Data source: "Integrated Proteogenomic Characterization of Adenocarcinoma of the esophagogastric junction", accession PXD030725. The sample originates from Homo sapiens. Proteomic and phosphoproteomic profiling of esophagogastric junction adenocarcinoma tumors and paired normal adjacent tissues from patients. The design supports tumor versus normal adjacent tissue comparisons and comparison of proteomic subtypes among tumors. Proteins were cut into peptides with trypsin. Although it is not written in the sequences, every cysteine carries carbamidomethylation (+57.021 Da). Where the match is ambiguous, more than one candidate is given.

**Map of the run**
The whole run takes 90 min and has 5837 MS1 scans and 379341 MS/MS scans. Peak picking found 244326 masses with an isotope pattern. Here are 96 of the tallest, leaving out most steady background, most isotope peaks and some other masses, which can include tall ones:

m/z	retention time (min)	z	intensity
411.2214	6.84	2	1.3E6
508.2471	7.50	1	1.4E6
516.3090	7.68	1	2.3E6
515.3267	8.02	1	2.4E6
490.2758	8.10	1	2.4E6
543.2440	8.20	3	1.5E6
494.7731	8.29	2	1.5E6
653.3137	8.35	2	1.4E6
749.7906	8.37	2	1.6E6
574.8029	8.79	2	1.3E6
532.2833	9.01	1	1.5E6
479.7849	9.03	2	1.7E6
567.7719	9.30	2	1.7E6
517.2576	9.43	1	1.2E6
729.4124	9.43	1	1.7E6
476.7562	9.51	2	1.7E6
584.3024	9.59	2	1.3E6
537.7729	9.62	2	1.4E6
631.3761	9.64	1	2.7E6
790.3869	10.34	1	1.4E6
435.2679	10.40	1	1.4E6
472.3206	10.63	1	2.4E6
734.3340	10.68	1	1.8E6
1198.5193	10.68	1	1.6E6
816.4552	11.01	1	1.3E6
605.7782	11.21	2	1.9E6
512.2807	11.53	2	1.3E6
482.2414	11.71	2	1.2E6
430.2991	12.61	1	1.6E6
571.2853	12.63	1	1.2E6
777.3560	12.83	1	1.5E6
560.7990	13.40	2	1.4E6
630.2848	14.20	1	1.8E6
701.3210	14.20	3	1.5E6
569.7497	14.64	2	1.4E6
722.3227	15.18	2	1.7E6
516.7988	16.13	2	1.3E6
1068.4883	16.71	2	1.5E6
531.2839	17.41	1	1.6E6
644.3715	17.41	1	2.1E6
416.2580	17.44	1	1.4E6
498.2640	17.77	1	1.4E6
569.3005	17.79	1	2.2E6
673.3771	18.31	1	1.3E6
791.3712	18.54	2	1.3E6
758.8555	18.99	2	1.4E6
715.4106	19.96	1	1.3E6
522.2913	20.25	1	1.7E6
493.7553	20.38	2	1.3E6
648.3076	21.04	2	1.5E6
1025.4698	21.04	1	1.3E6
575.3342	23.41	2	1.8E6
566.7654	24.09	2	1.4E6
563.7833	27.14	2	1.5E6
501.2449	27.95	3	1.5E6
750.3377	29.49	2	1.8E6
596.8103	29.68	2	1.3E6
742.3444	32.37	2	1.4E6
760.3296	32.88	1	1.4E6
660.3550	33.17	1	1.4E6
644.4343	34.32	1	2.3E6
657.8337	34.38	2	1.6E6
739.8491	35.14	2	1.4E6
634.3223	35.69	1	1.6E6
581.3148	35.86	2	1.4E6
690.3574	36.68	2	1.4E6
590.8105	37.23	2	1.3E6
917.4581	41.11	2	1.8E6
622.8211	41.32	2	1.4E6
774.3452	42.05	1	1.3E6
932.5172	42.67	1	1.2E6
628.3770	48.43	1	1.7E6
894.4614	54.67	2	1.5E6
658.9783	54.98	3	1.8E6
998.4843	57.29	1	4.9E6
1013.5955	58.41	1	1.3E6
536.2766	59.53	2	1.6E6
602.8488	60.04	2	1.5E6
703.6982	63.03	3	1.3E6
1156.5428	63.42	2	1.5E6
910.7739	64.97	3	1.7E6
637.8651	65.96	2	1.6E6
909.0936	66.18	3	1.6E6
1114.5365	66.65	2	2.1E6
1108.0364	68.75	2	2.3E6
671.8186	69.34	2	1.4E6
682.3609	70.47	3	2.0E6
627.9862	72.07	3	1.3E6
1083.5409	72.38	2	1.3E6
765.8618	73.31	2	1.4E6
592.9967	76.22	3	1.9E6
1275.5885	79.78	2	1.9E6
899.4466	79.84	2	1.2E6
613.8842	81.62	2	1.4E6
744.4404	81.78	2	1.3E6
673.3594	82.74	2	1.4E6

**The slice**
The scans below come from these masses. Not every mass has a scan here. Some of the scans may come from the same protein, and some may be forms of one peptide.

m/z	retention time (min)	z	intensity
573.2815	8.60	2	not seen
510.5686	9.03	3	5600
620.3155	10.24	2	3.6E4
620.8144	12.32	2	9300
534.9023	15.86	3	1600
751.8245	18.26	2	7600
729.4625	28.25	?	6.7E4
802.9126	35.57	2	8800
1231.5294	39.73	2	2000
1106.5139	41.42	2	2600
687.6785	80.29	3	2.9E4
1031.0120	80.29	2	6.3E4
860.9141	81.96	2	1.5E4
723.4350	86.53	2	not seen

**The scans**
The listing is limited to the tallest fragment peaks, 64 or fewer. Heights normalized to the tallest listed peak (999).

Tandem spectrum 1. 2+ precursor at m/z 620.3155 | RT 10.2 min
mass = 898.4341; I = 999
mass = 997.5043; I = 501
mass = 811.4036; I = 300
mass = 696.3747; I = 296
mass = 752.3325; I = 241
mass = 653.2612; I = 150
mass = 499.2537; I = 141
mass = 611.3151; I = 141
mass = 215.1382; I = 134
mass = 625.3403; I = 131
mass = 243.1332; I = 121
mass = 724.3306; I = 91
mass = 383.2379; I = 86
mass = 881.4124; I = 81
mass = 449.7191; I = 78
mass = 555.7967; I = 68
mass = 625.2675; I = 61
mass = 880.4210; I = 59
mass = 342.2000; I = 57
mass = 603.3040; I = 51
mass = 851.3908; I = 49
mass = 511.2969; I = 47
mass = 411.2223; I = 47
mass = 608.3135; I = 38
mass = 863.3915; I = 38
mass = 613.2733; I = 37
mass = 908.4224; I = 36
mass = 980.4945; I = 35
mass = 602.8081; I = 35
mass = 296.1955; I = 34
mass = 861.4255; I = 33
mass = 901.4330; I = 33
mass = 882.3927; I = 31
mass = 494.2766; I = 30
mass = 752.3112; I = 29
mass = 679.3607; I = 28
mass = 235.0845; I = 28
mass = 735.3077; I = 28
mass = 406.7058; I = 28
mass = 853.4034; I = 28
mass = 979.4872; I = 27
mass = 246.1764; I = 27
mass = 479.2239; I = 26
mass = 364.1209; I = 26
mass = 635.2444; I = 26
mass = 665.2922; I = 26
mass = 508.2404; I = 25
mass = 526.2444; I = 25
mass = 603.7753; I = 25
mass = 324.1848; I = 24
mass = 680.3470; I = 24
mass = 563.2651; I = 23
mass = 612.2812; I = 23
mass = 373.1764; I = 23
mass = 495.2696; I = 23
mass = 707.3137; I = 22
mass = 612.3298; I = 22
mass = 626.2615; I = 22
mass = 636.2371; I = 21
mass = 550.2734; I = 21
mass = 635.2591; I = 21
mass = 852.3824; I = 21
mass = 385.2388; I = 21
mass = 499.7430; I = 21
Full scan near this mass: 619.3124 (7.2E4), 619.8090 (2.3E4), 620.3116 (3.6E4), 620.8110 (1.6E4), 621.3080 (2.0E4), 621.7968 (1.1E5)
Candidate: ELVSDANQHVK
Chance of being right: 99%
From: Serine/threonine-protein phosphatase 2A 65 kDa regulatory subunit A alpha isoform (PPP2R1A, P30153)
Ions assigned: 246.1764 (y2), 383.2379 (y3), 511.2969 (y4), 625.3403 (y5), 696.3747 (y6), 811.4036 (y7), 898.4341 (y8), 449.7191 (y8++), 997.5043 (y9), 499.2537 (y9++), 555.7967 (y10++), 243.1332 (b2), 342.2000 (b3), 494.2766 (y4-NH3), 608.3135 (y5-NH3), 880.4210 (y8-H2O), 881.4124 (y8-NH3), 979.4872 (y9-H2O), 411.2223 (b4-H2O), 526.2444 (b5-H2O), 215.1382 (a2), 611.3151 (precursor-H2O++)

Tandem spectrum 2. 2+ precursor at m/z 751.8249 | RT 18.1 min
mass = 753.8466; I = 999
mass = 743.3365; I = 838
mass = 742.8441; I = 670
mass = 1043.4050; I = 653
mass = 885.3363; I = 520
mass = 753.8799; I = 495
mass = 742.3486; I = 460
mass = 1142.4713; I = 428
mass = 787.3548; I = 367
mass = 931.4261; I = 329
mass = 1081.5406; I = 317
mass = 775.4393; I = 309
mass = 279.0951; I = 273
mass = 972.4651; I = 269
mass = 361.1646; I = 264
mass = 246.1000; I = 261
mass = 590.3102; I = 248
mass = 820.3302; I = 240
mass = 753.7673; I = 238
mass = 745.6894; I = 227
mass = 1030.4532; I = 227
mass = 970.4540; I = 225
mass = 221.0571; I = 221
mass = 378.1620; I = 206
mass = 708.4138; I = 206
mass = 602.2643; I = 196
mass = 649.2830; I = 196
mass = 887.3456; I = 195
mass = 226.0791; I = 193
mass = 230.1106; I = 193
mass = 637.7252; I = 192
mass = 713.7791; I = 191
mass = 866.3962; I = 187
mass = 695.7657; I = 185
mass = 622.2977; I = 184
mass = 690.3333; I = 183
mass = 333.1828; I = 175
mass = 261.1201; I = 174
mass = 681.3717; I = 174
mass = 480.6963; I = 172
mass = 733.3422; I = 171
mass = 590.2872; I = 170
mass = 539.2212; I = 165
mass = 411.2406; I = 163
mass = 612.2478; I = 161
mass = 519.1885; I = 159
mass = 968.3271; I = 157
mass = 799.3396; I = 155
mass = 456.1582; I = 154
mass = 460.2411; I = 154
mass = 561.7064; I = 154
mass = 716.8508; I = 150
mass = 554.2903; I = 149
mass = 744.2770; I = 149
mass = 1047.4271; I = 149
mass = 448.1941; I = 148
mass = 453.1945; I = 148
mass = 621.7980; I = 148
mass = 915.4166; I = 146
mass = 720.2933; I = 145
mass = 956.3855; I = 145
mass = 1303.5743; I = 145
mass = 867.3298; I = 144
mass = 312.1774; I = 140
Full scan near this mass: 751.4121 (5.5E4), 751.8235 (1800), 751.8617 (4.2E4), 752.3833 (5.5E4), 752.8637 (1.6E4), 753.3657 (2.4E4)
Candidate: SSSVVSAEMSGCSSK
Chance of being right: 90%
From: cGMP-inhibited 3',5'-cyclic phosphodiesterase 3A (PDE3A, Q14432)
Ions assigned: 885.3363 (y8), 956.3855 (y9), 1043.4050 (y10), 1142.4713 (y11), 361.1646 (b4), 460.2411 (b5), 867.3298 (y8-H2O)

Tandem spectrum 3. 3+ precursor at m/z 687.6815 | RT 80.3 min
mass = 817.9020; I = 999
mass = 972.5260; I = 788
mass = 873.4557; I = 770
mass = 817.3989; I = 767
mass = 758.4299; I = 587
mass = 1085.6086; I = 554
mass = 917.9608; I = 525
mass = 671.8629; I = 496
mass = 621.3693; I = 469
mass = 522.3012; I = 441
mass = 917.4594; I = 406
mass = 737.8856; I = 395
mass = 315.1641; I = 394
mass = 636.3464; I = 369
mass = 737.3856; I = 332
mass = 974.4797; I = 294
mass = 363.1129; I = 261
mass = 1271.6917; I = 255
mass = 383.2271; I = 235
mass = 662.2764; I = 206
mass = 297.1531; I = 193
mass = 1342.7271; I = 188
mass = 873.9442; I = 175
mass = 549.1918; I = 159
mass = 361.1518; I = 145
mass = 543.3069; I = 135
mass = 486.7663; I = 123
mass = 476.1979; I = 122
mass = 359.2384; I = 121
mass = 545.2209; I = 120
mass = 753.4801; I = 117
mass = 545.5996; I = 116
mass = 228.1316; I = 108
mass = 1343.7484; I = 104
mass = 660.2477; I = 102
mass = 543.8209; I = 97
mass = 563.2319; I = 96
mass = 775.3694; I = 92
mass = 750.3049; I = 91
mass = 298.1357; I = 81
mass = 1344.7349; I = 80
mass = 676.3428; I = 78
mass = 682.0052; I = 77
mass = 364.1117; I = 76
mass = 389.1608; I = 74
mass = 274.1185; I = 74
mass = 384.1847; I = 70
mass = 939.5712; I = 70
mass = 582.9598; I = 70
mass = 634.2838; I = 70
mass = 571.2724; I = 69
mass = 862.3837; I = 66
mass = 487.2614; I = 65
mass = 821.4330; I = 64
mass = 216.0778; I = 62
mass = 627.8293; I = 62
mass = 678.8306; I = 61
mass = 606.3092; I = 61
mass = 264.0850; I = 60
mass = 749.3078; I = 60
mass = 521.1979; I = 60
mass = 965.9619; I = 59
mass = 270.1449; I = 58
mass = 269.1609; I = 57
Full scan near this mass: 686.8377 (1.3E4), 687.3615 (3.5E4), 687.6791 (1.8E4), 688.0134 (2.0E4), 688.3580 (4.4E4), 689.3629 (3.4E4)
Candidate: LNSLCMAWLVDHVYAIR
Chance of being right: 99%
From: Serine/threonine-protein phosphatase 2A 65 kDa regulatory subunit A alpha isoform (PPP2R1A, P30153) (or a close relative)
Ions assigned: 359.2384 (y3), 522.3012 (y4), 621.3693 (y5), 758.4299 (y6), 873.4557 (y7), 972.5260 (y8), 486.7663 (y8++), 1085.6086 (y9), 543.3069 (y9++), 1271.6917 (y10), 636.3464 (y10++), 1342.7271 (y11), 671.8629 (y11++), 737.3856 (y12++), 817.3989 (y13++), 873.9442 (y14++), 582.9598 (y14+++), 917.4594 (y15++), 974.4797 (y16++), 228.1316 (b2), 315.1641 (b3), 627.8293 (y10-NH3++), 965.9619 (y16-NH3++), 297.1531 (b3-H2O), 298.1357 (b3-NH3), 682.0052 (precursor-NH3+++), 361.1518 (internal SLC), 363.1129 (internal CMA), 389.1608 (internal MAW), 476.1979 (internal LCMA), 549.1918 (internal CMAW), 737.8856 (y12++ iso1), 817.9020 (y13++ iso1), 917.9608 (y15++ iso1)

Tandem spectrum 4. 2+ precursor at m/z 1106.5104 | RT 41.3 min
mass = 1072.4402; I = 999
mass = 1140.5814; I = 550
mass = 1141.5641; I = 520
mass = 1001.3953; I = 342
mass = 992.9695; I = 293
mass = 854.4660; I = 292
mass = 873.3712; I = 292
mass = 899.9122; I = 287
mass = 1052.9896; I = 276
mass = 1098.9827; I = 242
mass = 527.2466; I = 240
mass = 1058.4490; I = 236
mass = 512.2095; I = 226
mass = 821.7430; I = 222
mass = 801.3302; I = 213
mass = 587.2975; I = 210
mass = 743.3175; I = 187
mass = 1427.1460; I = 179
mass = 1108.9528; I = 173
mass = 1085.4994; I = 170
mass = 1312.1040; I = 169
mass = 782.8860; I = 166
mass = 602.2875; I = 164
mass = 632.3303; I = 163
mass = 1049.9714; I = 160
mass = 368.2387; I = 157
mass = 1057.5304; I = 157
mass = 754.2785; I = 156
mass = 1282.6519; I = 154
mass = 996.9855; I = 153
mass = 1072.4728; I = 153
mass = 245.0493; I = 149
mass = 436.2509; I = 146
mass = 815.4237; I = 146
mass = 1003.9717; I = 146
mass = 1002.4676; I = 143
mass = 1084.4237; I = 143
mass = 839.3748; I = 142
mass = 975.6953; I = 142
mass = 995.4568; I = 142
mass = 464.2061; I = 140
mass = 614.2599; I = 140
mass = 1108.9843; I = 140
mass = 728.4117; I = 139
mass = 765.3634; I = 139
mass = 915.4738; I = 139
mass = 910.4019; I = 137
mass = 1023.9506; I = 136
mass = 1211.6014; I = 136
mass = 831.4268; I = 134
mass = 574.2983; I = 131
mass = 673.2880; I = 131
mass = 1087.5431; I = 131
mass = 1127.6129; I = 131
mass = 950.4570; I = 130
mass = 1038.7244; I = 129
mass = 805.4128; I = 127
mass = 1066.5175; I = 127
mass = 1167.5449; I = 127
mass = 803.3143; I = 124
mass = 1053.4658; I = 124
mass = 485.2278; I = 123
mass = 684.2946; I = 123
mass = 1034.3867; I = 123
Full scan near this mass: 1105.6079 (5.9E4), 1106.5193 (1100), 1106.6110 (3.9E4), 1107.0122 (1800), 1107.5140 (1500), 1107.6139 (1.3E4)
Candidate: EAAAAEEEEAAPGAEGGVFPGPR
Chance of being right: 90%
From: cGMP-inhibited 3',5'-cyclic phosphodiesterase 3A (PDE3A, Q14432)
Ions assigned: 915.4738 (y9), 1140.5814 (y12), 1211.6014 (y13), 1282.6519 (y14), 899.9122 (y18++), 801.3302 (b8), 1001.3953 (b10), 1072.4402 (b11)

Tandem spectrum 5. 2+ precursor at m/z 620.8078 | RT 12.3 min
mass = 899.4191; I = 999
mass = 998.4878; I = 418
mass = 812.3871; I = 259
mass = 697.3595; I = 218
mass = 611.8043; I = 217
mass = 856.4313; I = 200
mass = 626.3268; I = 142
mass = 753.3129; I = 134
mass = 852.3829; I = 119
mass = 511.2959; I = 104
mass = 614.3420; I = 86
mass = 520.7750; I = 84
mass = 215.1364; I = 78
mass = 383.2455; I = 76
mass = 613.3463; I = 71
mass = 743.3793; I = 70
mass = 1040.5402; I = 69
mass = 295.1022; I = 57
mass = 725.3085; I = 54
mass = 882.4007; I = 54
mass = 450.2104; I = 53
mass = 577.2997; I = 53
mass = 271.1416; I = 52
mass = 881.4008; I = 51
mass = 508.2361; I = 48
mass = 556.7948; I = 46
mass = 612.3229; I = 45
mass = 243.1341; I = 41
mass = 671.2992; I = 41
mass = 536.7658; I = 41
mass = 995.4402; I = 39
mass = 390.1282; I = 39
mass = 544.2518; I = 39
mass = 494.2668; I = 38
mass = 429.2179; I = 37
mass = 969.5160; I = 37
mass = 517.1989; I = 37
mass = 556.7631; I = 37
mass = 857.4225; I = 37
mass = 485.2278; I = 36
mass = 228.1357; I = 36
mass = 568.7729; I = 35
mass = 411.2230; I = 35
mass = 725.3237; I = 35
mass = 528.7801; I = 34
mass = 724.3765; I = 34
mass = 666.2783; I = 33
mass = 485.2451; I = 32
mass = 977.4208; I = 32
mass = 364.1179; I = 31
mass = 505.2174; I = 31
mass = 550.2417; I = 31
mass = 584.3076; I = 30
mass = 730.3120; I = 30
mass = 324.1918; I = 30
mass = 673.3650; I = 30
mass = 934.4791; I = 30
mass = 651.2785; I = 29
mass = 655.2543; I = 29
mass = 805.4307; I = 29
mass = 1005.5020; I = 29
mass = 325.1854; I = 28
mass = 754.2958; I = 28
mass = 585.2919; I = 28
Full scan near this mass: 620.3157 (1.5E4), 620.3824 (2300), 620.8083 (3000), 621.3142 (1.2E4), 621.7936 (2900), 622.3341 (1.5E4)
Against scan 1, the neutral mass is about 0.98 Da heavier. Shared peaks include that scan's b2, y3 and y4. Moved by the same mass, divided by the ion's charge: that scan's y5 to 626.3268, y6 to 697.3595, y7 to 812.3871, y8 to 899.4191, y8++ to 450.2104.
Candidate: ELVSDAN(+0.98)QHVK
Chance of being right: 99%
From: Serine/threonine-protein phosphatase 2A 65 kDa regulatory subunit A alpha isoform (PPP2R1A, P30153)
Ions assigned: 383.2455 (y3), 511.2959 (y4), 626.3268 (y5), 697.3595 (y6), 812.3871 (y7), 899.4191 (y8), 450.2104 (y8++), 998.4878 (y9), 243.1341 (b2), 544.2518 (b5), 730.3120 (b7), 995.4402 (b9), 494.2668 (y4-NH3), 881.4008 (y8-H2O), 882.4007 (y8-NH3), 324.1918 (b3-H2O), 411.2230 (b4-H2O), 977.4208 (b9-H2O), 215.1364 (a2), 611.8043 (precursor-H2O++)

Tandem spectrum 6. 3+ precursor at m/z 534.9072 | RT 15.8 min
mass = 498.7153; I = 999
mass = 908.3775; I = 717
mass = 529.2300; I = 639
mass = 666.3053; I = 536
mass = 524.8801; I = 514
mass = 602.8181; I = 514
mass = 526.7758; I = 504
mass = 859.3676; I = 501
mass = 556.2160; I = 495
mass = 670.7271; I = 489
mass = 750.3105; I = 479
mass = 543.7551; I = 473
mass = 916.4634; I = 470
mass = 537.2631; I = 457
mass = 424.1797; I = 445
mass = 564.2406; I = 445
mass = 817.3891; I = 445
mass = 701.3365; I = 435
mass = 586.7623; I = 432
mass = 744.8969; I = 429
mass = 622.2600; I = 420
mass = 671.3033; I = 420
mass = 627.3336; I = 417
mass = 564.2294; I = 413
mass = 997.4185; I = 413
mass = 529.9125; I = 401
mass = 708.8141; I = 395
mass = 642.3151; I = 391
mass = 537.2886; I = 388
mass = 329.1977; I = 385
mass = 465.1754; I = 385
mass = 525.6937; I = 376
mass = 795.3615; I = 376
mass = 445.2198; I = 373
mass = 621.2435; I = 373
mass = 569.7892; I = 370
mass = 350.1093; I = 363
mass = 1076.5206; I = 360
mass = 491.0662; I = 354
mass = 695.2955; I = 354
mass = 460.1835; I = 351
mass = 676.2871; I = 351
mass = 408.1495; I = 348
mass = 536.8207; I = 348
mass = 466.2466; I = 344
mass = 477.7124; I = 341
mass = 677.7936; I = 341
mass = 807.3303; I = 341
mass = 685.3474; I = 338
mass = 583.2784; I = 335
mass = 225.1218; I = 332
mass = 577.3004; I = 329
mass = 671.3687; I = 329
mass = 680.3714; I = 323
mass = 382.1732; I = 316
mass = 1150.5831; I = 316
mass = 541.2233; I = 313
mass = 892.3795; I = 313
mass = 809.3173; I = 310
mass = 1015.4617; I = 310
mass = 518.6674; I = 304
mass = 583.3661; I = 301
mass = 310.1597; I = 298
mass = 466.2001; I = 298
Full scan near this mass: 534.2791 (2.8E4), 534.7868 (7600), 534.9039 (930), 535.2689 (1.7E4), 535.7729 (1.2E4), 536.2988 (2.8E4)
Candidate: YVAAAMHDYDHPGR
Chance of being right: 55%
From: cGMP-inhibited 3',5'-cyclic phosphodiesterase 3A (PDE3A, Q14432) (or a close relative), if the peptide is right
Ions assigned: 329.1977 (y3), 466.2466 (y4), 498.7153 (y8++), 564.2406 (y9++), 859.3676 (b8), 529.2300 (precursor-NH3+++)

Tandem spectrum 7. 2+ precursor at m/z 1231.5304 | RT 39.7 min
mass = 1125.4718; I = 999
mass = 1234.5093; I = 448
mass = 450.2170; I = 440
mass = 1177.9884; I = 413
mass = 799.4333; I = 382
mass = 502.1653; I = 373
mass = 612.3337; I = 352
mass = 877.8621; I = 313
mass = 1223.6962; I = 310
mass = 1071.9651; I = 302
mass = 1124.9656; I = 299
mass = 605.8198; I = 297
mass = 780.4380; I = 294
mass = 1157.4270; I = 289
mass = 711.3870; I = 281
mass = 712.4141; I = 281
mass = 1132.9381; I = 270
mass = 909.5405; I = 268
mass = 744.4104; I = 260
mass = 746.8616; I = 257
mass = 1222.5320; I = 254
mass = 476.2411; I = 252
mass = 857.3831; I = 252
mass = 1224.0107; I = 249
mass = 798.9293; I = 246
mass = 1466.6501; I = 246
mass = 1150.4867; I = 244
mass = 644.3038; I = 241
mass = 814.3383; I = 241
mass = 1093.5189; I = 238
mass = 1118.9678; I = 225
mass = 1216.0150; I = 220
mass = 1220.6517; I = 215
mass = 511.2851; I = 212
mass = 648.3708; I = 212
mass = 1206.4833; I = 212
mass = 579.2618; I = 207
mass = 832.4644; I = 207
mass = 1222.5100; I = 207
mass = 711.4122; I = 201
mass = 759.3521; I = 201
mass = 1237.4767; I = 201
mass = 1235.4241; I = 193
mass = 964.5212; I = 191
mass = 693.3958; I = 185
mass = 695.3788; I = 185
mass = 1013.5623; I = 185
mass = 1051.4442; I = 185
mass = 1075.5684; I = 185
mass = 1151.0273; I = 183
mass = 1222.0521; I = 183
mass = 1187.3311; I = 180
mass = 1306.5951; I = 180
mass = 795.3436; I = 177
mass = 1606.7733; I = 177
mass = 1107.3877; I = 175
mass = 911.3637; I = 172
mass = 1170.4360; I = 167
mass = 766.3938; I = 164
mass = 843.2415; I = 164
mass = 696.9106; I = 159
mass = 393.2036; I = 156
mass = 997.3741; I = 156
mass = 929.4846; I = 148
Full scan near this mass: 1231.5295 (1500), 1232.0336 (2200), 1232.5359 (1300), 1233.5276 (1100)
Candidate: VNPVTSLSENYTCSDSEESSEK
Chance of being right: 90%
From: cGMP-inhibited 3',5'-cyclic phosphodiesterase 3A (PDE3A, Q14432)
Ions assigned: 450.2170 (y4), 579.2618 (y5), 795.3436 (y7), 1157.4270 (y10), 1124.9656 (y20++), 511.2851 (b5), 711.4122 (b7), 693.3958 (b7-H2O), 780.4380 (b8-H2O), 1222.5320 (precursor-H2O++)

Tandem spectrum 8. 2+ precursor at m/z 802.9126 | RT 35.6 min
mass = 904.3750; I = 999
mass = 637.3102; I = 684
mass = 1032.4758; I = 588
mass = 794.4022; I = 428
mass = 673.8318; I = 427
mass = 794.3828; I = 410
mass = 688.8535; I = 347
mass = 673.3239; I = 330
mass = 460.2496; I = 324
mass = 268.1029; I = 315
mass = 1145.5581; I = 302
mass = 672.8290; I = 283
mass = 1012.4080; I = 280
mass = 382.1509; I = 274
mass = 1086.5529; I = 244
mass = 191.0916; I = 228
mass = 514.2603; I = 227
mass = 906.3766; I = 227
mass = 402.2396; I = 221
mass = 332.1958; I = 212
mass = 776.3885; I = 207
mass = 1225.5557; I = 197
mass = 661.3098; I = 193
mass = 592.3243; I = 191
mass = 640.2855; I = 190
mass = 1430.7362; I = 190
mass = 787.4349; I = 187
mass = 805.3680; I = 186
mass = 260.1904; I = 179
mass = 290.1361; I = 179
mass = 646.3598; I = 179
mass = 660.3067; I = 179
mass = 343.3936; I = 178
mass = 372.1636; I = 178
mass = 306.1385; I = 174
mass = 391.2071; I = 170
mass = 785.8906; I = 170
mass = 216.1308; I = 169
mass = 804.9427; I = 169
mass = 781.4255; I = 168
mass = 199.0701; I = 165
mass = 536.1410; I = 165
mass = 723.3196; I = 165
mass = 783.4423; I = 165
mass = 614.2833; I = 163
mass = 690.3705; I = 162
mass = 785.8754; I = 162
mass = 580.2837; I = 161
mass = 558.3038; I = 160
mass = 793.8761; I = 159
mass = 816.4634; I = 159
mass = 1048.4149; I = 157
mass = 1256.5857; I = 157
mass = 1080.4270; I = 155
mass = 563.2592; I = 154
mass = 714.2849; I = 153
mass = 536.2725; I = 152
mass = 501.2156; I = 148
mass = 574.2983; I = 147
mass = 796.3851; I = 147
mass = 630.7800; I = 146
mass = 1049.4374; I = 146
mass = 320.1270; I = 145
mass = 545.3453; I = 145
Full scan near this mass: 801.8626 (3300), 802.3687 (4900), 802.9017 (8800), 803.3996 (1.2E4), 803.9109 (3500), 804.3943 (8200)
Candidate: FLAQLKDECPEVR
Chance of being right: 99%
From: Serine/threonine-protein phosphatase 2A 65 kDa regulatory subunit A alpha isoform (PPP2R1A, P30153)
Ions assigned: 660.3067 (y5), 904.3750 (y7), 1032.4758 (y8), 1145.5581 (y9), 637.3102 (y10++), 672.8290 (y11++), 332.1958 (b3), 460.2496 (b4), 816.4634 (b7), 1256.5857 (y10-NH3), 794.4022 (precursor-NH3++)

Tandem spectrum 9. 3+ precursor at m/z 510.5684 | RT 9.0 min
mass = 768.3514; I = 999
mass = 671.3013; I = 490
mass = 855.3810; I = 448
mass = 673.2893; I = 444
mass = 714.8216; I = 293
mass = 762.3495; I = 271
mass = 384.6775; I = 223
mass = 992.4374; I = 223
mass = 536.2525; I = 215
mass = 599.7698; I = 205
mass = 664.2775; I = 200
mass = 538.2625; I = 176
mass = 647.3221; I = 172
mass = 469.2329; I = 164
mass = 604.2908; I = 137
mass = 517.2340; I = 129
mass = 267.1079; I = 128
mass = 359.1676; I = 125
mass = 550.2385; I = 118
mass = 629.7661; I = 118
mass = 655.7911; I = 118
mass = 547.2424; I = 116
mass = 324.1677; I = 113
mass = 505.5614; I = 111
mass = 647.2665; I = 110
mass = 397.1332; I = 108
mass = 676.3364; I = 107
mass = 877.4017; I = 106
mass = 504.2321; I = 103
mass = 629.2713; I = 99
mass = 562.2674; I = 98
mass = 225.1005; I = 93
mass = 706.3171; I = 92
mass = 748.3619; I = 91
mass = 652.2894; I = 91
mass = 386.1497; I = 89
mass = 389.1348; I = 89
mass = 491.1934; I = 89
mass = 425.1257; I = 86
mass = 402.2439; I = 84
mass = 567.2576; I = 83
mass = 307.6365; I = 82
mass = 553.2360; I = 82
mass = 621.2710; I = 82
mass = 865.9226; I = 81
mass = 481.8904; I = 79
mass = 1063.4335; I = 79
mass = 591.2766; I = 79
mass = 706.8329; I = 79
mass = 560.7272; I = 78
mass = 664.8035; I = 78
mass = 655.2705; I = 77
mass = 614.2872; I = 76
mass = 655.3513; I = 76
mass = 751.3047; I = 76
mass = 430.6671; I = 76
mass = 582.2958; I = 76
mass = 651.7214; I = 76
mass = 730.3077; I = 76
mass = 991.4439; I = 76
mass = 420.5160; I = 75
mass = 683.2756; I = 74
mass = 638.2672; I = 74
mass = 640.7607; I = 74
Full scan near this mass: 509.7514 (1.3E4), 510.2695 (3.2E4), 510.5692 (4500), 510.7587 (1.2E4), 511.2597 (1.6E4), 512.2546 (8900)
Candidate: AISHEHSPSDLEAH
Chance of being right: 99%
From: Serine/threonine-protein phosphatase 2A 65 kDa regulatory subunit A alpha isoform (PPP2R1A, P30153)
Ions assigned: 469.2329 (y4), 671.3013 (y6), 768.3514 (y7), 384.6775 (y7++), 855.3810 (y8), 992.4374 (y9), 629.7661 (y11++), 673.2893 (y12++), 538.2625 (b5), 762.3495 (b7), 652.2894 (b12++), 664.2775 (y12-H2O++), 267.1079 (internal HE)

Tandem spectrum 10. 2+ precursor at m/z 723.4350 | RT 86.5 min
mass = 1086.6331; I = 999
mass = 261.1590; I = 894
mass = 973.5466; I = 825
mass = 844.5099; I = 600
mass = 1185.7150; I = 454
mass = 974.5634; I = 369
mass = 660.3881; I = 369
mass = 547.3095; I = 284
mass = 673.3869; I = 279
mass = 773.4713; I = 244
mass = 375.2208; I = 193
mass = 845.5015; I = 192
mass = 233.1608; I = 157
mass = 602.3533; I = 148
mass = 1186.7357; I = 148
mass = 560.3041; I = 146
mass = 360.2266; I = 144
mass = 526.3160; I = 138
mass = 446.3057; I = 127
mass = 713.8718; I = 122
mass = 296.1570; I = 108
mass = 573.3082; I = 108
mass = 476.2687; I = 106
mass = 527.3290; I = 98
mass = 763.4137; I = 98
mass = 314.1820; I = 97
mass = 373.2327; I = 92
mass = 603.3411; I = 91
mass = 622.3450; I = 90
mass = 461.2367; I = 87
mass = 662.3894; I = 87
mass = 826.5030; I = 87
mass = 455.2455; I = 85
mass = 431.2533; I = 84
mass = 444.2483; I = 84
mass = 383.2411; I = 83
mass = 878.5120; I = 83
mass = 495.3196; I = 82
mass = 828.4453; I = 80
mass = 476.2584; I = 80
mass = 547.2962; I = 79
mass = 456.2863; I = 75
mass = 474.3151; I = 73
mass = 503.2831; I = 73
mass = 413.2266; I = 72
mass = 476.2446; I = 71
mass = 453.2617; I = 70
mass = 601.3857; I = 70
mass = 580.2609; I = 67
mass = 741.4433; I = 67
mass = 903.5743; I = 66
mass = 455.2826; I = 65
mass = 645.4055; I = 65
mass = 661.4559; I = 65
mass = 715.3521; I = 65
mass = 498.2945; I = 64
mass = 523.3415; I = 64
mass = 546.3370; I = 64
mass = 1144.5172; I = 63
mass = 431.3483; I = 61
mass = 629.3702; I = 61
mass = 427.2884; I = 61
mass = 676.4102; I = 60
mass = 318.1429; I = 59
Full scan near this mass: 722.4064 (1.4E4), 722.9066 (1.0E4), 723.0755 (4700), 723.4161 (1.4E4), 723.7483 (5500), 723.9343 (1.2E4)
Candidate: FLVIEAILATDLK
Chance of being right: 99%
From: cGMP-inhibited 3',5'-cyclic phosphodiesterase 3A (PDE3A, Q14432) (or a close relative)
Ions assigned: 375.2208 (y3), 476.2687 (y4), 547.3095 (y5), 660.3881 (y6), 773.4713 (y7), 844.5099 (y8), 973.5466 (y9), 1086.6331 (y10), 1185.7150 (y11), 261.1590 (b2), 360.2266 (b3), 602.3533 (b5), 673.3869 (b6), 826.5030 (y8-H2O), 233.1608 (a2), 455.2826 (internal LVIE)

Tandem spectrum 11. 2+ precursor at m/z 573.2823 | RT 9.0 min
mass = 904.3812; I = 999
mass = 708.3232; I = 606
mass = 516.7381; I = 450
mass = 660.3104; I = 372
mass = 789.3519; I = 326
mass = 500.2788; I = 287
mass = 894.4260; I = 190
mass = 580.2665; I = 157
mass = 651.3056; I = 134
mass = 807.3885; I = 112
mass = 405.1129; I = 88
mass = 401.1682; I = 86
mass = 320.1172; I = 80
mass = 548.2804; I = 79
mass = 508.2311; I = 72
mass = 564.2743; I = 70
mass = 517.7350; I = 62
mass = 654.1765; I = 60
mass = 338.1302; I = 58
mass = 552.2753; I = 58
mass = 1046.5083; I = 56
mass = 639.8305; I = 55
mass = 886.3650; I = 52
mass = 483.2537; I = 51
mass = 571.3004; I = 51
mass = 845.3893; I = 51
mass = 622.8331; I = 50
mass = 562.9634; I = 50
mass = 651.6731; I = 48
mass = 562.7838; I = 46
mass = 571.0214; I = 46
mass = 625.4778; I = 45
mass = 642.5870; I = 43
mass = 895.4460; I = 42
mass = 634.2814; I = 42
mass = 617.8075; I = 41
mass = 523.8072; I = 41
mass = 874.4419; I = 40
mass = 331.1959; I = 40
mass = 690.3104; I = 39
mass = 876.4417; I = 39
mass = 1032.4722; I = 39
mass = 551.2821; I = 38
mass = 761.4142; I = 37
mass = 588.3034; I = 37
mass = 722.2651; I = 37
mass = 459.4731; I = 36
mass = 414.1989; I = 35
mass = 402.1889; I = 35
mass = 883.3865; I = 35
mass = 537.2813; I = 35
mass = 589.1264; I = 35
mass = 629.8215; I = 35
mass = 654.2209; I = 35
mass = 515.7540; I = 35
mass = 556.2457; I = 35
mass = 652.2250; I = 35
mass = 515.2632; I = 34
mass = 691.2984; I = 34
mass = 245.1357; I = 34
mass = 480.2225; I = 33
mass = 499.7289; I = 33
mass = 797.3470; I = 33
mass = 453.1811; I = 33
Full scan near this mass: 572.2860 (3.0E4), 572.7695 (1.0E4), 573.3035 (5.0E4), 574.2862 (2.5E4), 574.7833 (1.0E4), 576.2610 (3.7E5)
Relative to scan 8, the neutral mass is about 459.26 Da lighter. Shared peaks include that scan's y5, y7 and y8.
Candidate: LKDECPEVR
Chance of being right: 99%
From: Serine/threonine-protein phosphatase 2A 65 kDa regulatory subunit A alpha isoform (PPP2R1A, P30153)
Ions assigned: 500.2788 (y4), 660.3104 (y5), 789.3519 (y6), 904.3812 (y7), 1032.4722 (y8), 516.7381 (y8++), 483.2537 (y4-NH3), 886.3650 (y7-H2O), 508.2311 (y8-NH3++), 564.2743 (precursor-H2O++)

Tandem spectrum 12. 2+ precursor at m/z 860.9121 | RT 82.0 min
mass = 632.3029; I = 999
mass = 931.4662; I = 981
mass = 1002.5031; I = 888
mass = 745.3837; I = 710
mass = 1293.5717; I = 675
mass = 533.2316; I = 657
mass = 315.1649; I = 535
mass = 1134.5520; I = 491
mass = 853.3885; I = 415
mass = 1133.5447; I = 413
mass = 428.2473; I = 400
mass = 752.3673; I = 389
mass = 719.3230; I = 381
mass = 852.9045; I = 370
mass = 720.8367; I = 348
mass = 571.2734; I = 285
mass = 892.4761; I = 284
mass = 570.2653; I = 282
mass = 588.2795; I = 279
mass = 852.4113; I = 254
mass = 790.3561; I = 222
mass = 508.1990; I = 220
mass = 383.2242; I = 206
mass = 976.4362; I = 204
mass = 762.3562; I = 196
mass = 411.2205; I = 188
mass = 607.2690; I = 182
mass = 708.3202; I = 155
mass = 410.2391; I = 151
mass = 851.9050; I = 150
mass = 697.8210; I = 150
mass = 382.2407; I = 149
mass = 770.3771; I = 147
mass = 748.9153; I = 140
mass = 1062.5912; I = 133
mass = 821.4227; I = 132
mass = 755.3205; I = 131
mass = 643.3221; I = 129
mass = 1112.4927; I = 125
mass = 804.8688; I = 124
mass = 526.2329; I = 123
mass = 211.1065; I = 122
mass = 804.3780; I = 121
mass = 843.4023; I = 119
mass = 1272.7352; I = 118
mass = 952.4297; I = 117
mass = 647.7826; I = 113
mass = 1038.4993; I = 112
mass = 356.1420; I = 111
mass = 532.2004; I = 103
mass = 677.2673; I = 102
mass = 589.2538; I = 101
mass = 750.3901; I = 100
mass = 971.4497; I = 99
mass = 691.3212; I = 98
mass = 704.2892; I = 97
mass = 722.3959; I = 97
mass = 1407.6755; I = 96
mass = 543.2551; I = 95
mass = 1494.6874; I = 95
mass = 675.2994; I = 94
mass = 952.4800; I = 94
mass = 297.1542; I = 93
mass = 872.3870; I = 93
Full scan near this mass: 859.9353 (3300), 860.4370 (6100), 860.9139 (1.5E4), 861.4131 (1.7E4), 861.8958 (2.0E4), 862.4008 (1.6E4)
Against scan 3, this peptide measures about 340.21 Da lighter. The peaks in common include scan 3's b3. Shifted by that mass: that scan's y7 to 533.2316 (y4 here), y8 to 632.3029 (y5 here), y9 to 745.3837 (y6 here), y10 to 931.4662 (y7 here), y11 to 1002.5031 (y8 here).
Candidate: LNSLCMAWLVDHVY
Chance of being right: 99%
From: Serine/threonine-protein phosphatase 2A 65 kDa regulatory subunit A alpha isoform (PPP2R1A, P30153) (or a close relative)
Ions assigned: 533.2316 (y4), 632.3029 (y5), 745.3837 (y6), 931.4662 (y7), 1002.5031 (y8), 1133.5447 (y9), 1293.5717 (y10), 804.3780 (y13++), 315.1649 (b3), 428.2473 (b4), 588.2795 (b5), 719.3230 (b6), 790.3561 (b7), 976.4362 (b8), 720.8367 (b12++), 770.3771 (b13++), 211.1065 (b2-NH3), 297.1542 (b3-H2O), 410.2391 (b4-H2O), 411.2205 (b4-NH3), 570.2653 (b5-H2O), 691.3212 (a6), 851.9050 (precursor-H2O++), 852.4113 (precursor-H2O++ iso1), 1134.5520 (y9 iso1)

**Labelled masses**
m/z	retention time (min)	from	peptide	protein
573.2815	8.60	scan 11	LKDECPEVR	PPP2R1A
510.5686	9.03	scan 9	AISHEHSPSDLEAH	PPP2R1A
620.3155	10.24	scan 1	ELVSDANQHVK	PPP2R1A
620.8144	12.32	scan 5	ELVSDAN(+0.98)QHVK	PPP2R1A
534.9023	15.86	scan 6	YVAAAMHDYDHPGR (uncertain)	PDE3A (or a close relative), if the peptide is right
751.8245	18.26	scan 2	SSSVVSAEMSGCSSK	PDE3A
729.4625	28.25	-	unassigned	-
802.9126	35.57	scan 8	FLAQLKDECPEVR	PPP2R1A
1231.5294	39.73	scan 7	VNPVTSLSENYTCSDSEESSEK	PDE3A
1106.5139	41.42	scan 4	EAAAAEEEEAAPGAEGGVFPGPR	PDE3A
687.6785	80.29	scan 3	LNSLCMAWLVDHVYAIR	PPP2R1A (or a close relative)
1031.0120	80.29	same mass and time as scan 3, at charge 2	LNSLCMAWLVDHVYAIR	PPP2R1A (or a close relative)
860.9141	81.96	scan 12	LNSLCMAWLVDHVY	PPP2R1A (or a close relative)
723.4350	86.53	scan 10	FLVIEAILATDLK	PDE3A (or a close relative)

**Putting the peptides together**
- Scans 1, 3, 5, 8, 9, 11 and 12: 6 peptides of Serine/threonine-protein phosphatase 2A 65 kDa regulatory subunit A alpha isoform (PPP2R1A, P30153). These scans cover residues 114-127, 332-342, 369-381 and 443-459 of its 589 residues. 2 of the peptides could also come from a close relative.
- Scans 2, 4, 7 and 10: 4 peptides of cGMP-inhibited 3',5'-cyclic phosphodiesterase 3A (PDE3A, Q14432). These scans cover residues 94-116, 292-306, 395-416 and 899-911 of its 1141 residues. 1 of the peptides could also come from a close relative. Scan 6 may belong here too.